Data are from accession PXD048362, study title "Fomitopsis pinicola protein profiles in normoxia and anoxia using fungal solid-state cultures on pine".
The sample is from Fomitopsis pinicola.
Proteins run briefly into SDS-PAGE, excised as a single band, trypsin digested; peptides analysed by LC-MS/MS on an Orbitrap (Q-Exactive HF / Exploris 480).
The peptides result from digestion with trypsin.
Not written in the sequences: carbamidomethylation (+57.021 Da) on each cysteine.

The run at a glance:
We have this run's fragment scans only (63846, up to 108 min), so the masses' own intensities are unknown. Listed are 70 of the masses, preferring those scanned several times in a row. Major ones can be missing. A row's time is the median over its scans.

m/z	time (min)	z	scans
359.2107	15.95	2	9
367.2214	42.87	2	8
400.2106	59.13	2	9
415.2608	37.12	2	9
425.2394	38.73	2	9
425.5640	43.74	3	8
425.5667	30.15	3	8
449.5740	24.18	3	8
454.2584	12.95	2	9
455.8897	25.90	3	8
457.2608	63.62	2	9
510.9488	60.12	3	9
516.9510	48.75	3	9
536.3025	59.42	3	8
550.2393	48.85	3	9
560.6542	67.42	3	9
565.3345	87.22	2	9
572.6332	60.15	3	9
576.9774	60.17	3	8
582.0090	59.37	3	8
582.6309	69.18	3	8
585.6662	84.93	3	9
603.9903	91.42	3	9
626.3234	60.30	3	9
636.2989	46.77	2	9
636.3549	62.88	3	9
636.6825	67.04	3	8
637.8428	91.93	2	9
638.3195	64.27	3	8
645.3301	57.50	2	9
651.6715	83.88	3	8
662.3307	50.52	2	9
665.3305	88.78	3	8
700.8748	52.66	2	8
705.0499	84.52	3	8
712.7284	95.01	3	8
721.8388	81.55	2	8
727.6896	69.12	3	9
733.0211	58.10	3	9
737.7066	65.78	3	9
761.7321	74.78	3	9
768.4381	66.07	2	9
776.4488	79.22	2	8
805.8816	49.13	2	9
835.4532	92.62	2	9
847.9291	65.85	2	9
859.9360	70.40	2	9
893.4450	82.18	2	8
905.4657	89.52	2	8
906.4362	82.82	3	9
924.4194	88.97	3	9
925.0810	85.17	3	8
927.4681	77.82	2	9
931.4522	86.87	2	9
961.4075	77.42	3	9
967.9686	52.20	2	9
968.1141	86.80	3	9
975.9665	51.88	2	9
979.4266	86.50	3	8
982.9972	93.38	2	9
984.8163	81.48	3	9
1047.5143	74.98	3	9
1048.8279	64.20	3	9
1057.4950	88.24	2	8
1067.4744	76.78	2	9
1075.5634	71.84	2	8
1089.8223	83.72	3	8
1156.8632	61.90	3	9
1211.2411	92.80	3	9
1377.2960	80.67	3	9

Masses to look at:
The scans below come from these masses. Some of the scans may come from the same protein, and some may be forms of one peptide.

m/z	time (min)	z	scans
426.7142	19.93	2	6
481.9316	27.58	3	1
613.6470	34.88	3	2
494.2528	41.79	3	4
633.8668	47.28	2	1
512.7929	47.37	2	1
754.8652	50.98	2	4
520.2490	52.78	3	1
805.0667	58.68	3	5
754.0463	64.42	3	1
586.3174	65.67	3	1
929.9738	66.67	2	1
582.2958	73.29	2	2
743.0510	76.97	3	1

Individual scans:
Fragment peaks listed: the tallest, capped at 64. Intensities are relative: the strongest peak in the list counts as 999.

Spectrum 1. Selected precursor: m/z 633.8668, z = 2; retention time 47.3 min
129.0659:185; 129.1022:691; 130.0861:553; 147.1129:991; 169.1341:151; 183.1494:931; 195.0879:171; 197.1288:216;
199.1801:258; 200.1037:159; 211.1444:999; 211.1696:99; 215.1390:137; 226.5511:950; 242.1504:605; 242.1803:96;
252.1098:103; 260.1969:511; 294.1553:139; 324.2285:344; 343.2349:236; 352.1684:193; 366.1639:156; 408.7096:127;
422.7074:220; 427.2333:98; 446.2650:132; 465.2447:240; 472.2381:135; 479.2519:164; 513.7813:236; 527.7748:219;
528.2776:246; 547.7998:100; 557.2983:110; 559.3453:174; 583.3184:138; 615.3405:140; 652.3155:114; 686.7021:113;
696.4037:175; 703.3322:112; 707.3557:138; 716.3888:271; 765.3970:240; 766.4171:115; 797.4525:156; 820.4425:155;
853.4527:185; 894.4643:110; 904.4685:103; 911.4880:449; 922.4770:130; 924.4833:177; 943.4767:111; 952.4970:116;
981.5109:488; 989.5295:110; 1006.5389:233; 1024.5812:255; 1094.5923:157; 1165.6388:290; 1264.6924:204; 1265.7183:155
Putative peptide: GALLNTHLADLK picked at isotope +1 [confident]
Fragment annotation: y1 = 147.1129, y2 = 260.1969, y4 = 446.2650, y5 = 559.3453, y6 = 696.4037, y7 = 797.4525, y8 = 911.4880, y9 = 1024.5812, b2 = 129.0659, b3 = 242.1504, b10 = 1006.5389, y1-H2O = 129.1022, y1-NH3 = 130.0861, y8-NH3 = 894.4643, prec = 1265.7183

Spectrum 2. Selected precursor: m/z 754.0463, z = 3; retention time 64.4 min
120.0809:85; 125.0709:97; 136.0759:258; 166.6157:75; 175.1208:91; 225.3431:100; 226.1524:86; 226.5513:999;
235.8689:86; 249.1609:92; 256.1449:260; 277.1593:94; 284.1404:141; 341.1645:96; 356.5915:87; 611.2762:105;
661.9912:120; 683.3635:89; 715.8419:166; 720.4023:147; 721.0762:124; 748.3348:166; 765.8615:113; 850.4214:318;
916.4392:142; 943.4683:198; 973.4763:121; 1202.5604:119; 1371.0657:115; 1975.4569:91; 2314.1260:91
Putative peptide: IYPWGIVEVDNPKHSDFSR picked at isotope +1 [confident]
Fragment annotation: y1 = 175.1208, y5 = 611.2762, y6 = 748.3348, y8 = 973.4763, y10 = 1202.5604, y12++ = 715.8419, y15++ = 850.4214, y16++ = 943.4683, b2 = 277.1593, a2 = 249.1609, int(PWG) = 341.1645, imm F = 120.0809, imm Y = 136.0759

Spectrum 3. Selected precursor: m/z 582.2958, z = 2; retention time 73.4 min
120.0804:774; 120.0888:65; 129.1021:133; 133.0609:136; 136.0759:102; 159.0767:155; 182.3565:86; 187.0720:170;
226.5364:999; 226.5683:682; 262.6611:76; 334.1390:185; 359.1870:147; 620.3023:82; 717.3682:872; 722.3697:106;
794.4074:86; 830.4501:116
Putative peptide: DAFLPFSGGPR [probable]
Fragment annotation: y7 = 717.3682, y7++ = 359.1870, y8 = 830.4501, b2 = 187.0720, b3 = 334.1390, a2 = 159.0767, imm F = 120.0804

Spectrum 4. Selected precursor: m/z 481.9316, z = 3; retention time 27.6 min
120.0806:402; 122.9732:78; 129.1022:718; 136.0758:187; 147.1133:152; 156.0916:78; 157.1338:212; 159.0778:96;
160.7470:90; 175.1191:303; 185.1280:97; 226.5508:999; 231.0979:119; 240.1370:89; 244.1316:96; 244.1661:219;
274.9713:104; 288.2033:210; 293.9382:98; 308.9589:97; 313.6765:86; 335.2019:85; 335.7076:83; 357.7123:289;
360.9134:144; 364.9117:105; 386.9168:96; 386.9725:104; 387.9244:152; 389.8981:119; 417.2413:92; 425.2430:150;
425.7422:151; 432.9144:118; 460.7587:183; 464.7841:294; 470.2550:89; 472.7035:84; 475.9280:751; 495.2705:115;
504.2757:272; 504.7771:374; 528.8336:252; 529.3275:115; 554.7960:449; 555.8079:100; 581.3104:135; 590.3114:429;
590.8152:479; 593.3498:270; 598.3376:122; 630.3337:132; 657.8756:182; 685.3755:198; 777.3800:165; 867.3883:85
Putative peptide: EEEKLREIELR [confident]
Fragment annotation: y1 = 175.1191, y2 = 288.2033, y3 = 417.2413, y7++ = 464.7841, y8++ = 528.8336, y9++ = 593.3498, y10++ = 657.8756, a2 = 231.0979, prec-H2O+++ = 475.9280

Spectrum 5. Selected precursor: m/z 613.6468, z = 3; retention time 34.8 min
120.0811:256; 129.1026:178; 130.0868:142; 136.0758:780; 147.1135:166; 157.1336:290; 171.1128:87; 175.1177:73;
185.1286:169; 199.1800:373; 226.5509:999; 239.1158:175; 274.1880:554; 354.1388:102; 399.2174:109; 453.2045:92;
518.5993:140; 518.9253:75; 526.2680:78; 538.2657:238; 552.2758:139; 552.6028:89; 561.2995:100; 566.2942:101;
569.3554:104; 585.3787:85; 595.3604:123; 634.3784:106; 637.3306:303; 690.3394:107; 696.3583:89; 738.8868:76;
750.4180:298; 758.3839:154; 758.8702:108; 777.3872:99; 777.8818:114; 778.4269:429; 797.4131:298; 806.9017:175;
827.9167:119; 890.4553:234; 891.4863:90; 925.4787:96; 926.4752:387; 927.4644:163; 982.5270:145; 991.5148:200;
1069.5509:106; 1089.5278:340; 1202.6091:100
Putative peptide: ALTHDVLYETYRTEK [confident]
Fragment annotation: y1 = 147.1135, y5 = 696.3583, y6 = 797.4131, y6++ = 399.2174, y7 = 926.4752, y8 = 1089.5278, y9 = 1202.6091, y12++ = 777.3872, y13++ = 827.9167, y13+++ = 552.2758, b2 = 185.1286, b5 = 538.2657, b6 = 637.3306, b7 = 750.4180, y1-H2O = 129.1026, y1-NH3 = 130.0868, a2 = 157.1336, imm Y = 136.0758, y12++ iso1 = 777.8818

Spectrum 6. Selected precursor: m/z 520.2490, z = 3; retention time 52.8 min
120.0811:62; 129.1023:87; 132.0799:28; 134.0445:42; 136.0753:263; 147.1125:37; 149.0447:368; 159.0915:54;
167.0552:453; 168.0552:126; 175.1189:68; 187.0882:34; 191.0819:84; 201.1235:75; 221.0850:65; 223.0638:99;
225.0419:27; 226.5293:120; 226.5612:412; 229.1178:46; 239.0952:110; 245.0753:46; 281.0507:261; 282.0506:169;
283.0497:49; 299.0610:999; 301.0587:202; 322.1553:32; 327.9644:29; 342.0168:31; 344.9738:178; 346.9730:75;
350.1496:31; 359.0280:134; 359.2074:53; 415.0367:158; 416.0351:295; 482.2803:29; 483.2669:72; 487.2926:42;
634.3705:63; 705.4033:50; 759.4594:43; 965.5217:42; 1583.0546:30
Putative peptide: YWEDPYAFKPSR [probable]
Fragment annotation: y1 = 175.1189, y3 = 359.2074, y4 = 487.2926, y5 = 634.3705, y6 = 705.4033, y8 = 965.5217, y8++ = 483.2669, b2 = 350.1496, a2 = 322.1553, imm F = 120.0811, imm Y = 136.0753, imm W = 159.0915

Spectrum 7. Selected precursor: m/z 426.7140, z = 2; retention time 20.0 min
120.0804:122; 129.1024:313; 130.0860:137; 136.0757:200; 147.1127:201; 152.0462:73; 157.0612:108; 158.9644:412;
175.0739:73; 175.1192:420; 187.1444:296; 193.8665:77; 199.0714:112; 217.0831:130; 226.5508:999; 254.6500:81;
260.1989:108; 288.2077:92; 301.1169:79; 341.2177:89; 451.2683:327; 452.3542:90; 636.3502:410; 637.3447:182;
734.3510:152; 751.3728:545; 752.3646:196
Putative peptide: TDSFNLR [probable]
Fragment annotation: y1 = 175.1192, y2 = 288.2077, y5 = 636.3502, y6 = 751.3728, b2 = 217.0831, y6-NH3 = 734.3510, b2-H2O = 199.0714, imm F = 120.0804

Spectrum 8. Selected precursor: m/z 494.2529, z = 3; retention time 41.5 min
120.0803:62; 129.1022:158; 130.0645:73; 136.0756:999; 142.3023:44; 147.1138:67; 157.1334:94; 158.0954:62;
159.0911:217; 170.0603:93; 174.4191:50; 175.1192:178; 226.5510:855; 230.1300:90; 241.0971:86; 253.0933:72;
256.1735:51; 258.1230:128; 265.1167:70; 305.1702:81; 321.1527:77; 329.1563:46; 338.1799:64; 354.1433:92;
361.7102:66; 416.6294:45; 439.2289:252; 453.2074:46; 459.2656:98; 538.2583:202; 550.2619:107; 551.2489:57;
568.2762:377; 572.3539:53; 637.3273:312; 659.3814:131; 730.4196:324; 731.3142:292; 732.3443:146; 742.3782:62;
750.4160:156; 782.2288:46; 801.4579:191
Compared with scan 5, the neutral mass is about 358.18 Da lighter. Recurring here: that scan's b5, b6 and b7. Moved by the same mass: scan 5's y5 to 338.1799 (y2 here), y6 to 439.2289 (y3 here).
Putative peptide: ALTHDVLYETYR [confident]
Fragment annotation: y1 = 175.1192, y2 = 338.1799, y3 = 439.2289, y4 = 568.2762, b5 = 538.2583, b6 = 637.3273, b7 = 750.4160, y1-NH3 = 158.0954, y2-NH3 = 321.1527, y4-H2O = 550.2619, y4-NH3 = 551.2489, a2 = 157.1334, int(HD) = 253.0933, int(TY) = 265.1167, int(THDV) = 453.2074, imm Y = 136.0756
Likely also present: WAASLVANR, 2+, precursor 494.27. Ions: b2 = 258.1230, y4 = 459.2656, y5 = 572.3539, y6 = 659.3814, y7 = 730.4196, y8 = 801.4579

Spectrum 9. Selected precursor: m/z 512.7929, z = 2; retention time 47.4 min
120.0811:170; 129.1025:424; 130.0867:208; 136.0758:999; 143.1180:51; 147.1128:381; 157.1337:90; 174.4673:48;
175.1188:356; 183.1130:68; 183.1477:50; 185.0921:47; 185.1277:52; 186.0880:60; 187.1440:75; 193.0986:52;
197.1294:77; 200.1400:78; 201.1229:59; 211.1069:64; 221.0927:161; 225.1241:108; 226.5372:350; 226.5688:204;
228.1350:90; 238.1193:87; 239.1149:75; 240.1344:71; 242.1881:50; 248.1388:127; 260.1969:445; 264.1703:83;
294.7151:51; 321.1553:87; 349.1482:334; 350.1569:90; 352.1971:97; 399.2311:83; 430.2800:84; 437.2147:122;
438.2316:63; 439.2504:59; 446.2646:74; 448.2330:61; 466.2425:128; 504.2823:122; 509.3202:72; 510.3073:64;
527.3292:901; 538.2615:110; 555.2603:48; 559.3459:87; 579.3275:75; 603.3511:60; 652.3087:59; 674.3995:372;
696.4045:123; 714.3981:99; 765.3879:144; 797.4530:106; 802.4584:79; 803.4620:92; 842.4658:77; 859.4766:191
Putative peptide: LNTHLADLK [confident]
Fragment annotation: y1 = 147.1128, y2 = 260.1969, y4 = 446.2646, y5 = 559.3459, y6 = 696.4045, y7 = 797.4530, y7++ = 399.2311, b2 = 228.1350, b4 = 466.2425, b5 = 579.3275, b7 = 765.3879, y1-H2O = 129.1025, y1-NH3 = 130.0867, y2-H2O = 242.1881, b2-NH3 = 211.1069, b4-H2O = 448.2330, a2 = 200.1400, prec-NH3++ = 504.2823, int(THL) = 352.1971, int(HLAD) = 437.2147

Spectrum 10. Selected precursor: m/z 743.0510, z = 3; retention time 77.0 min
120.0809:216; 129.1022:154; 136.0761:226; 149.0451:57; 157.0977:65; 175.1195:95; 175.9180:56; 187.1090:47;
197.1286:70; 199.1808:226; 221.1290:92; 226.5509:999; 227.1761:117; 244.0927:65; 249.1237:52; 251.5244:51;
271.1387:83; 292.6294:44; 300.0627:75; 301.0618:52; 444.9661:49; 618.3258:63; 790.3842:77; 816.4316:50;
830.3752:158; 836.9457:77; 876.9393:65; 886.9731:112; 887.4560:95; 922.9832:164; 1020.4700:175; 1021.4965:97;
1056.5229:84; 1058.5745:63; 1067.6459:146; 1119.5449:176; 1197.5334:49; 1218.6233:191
Putative peptide: ILTFYGSNIVVTEGDEWKR [probable]
Fragment annotation: y1 = 175.1195, y4 = 618.3258, y6 = 790.3842, y8 = 1020.4700, y9 = 1119.5449, y10 = 1218.6233, y15++ = 876.9393, b2 = 227.1761, a2 = 199.1808, imm F = 120.0809, imm Y = 136.0761

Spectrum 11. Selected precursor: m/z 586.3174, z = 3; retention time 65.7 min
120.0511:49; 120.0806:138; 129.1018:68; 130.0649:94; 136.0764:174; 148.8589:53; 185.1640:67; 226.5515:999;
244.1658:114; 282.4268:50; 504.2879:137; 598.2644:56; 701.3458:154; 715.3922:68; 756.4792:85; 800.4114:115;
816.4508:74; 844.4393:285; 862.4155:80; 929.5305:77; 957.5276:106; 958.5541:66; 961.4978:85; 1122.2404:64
Putative peptide: ARIYPWGIVEVDNPK [probable]
Fragment annotation: y2 = 244.1658, y6 = 701.3458, y7 = 800.4114, b4 = 504.2879, b7 = 844.4393, b8 = 957.5276, y1-H2O = 129.1018, a7 = 816.4508, a8 = 929.5305, imm Y = 136.0764

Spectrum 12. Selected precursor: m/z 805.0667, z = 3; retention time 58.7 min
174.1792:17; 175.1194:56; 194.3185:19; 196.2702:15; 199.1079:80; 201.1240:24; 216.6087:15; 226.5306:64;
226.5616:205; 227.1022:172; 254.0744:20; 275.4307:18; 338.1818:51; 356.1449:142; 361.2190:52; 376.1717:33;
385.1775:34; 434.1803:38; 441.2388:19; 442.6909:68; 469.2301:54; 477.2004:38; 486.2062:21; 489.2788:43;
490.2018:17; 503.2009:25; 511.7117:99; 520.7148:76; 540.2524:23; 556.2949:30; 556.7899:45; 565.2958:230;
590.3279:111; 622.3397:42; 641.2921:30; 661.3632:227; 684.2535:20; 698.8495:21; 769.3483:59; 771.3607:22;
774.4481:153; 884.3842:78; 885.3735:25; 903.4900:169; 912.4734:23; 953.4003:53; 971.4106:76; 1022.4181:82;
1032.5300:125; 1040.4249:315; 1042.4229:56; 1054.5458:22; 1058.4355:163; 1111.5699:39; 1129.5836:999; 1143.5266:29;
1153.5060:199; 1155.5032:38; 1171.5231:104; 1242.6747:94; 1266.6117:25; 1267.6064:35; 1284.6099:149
Putative peptide: TVHSDTQDSSILPEELATQSVR [confident]
Fragment annotation: y1 = 175.1194, y3 = 361.2190, y4 = 489.2788, y5 = 590.3279, y6 = 661.3632, y7 = 774.4481, y8 = 903.4900, y9 = 1032.5300, y10 = 1129.5836, y10++ = 565.2958, y11 = 1242.6747, b2 = 201.1240, b3 = 338.1818, b6 = 641.2921, b7 = 769.3483, b7++ = 385.1775, b8 = 884.3842, b8++ = 442.6909, b9 = 971.4106, b9++ = 486.2062, b10 = 1058.4355, b11 = 1171.5231, b12 = 1284.6099, y10-H2O = 1111.5699, y10-H2O++ = 556.2949, y10-NH3++ = 556.7899, b7-H2O++ = 376.1717, b8-NH3++ = 434.1803, b9-H2O = 953.4003, b9-H2O++ = 477.2004, b10-H2O = 1040.4249, b10-H2O++ = 520.7148, b11-H2O = 1153.5060, b12-H2O = 1266.6117, a11 = 1143.5266, int(PE-CO) = 199.1079, int(PE) = 227.1022, int(PEE) = 356.1449, int(LPEE) = 469.2301, b12-H2O iso1 = 1267.6064

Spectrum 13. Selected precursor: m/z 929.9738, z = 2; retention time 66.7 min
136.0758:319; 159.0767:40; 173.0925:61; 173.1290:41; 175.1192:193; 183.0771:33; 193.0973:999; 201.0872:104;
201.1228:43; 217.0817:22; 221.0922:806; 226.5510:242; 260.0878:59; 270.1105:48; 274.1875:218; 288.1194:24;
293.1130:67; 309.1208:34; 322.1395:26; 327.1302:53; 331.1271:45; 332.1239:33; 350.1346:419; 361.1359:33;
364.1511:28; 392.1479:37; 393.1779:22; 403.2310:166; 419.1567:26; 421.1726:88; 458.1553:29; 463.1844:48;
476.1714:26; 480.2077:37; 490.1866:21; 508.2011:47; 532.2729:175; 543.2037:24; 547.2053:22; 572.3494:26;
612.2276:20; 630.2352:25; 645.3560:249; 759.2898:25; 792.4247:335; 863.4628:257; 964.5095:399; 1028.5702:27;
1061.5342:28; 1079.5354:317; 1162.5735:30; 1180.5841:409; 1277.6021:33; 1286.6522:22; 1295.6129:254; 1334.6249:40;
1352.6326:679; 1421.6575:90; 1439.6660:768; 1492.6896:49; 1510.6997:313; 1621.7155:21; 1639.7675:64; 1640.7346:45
Putative peptide: SIVGSEEEVEIDGQLVR [unlikely]
Fragment annotation: y1 = 175.1192, y2 = 274.1875, y5 = 572.3494, y9 = 1028.5702, y11 = 1286.6522, b2 = 201.1228, a2 = 173.1290

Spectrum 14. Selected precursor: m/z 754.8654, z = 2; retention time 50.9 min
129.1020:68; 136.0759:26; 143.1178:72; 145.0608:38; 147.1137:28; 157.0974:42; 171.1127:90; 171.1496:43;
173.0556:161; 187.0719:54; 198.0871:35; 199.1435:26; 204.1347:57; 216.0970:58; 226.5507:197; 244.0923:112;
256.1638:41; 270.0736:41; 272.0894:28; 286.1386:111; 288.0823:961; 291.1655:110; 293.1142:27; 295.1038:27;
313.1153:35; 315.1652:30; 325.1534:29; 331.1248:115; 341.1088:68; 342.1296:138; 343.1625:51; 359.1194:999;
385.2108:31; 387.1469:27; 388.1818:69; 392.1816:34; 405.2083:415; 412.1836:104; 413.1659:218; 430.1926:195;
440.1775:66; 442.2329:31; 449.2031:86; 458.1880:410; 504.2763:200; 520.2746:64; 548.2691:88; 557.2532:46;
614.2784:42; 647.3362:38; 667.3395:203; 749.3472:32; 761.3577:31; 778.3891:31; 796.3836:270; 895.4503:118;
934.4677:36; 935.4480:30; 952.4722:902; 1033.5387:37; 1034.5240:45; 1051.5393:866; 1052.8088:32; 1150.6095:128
Putative peptide: no peptide assigned

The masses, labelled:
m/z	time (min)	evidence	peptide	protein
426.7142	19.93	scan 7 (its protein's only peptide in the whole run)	TDSFNLR	CBM21 domain-containing protein (S8DZI1) (rests on one peptide)
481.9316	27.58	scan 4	EEEKLREIELR	Septin-type G domain-containing protein (S8EGC6)
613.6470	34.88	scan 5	ALTHDVLYETYRTEK	Septin-type G domain-containing protein (S8EGC6)
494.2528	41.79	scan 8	ALTHDVLYETYR	Septin-type G domain-containing protein (S8EGC6)
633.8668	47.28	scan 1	GALLNTHLADLK picked at isotope +1	Septin-type G domain-containing protein (S8EGC6)
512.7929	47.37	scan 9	LNTHLADLK	Septin-type G domain-containing protein (S8EGC6)
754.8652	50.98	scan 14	no label	-
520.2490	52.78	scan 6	YWEDPYAFKPSR	Cytochrome P450 (S8FAZ6)
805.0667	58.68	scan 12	TVHSDTQDSSILPEELATQSVR	Septin-type G domain-containing protein (S8EGC6)
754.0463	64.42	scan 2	IYPWGIVEVDNPKHSDFSR picked at isotope +1	Septin-type G domain-containing protein (S8EGC6)
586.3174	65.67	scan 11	ARIYPWGIVEVDNPK	Septin-type G domain-containing protein (S8EGC6)
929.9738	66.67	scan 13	SIVGSEEEVEIDGQLVR (only a guess)	Septin-type G domain-containing protein (S8EGC6), if the peptide is right
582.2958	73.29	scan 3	DAFLPFSGGPR	Cytochrome P450 (S8FAZ6)
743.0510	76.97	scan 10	ILTFYGSNIVVTEGDEWKR	Cytochrome P450 (S8FAZ6)

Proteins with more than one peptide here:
- Scans 1, 2, 4, 5, 8, 9, 11 and 12: 8 peptides of Septin-type G domain-containing protein (FOMPIDRAFT_1021904, S8EGC6, Fomitopsis schrenkii). These scans cover residues 237-257, 260-286, 290-311 and 320-330 of its 367 residues. Scan 13 may belong here too.
- Scans 3, 6 and 10: 3 peptides of Cytochrome P450 (FOMPIDRAFT_149332, S8FAZ6, Fomitopsis schrenkii). These scans cover residues 97-115, 403-414 and 422-432 of its 498 residues.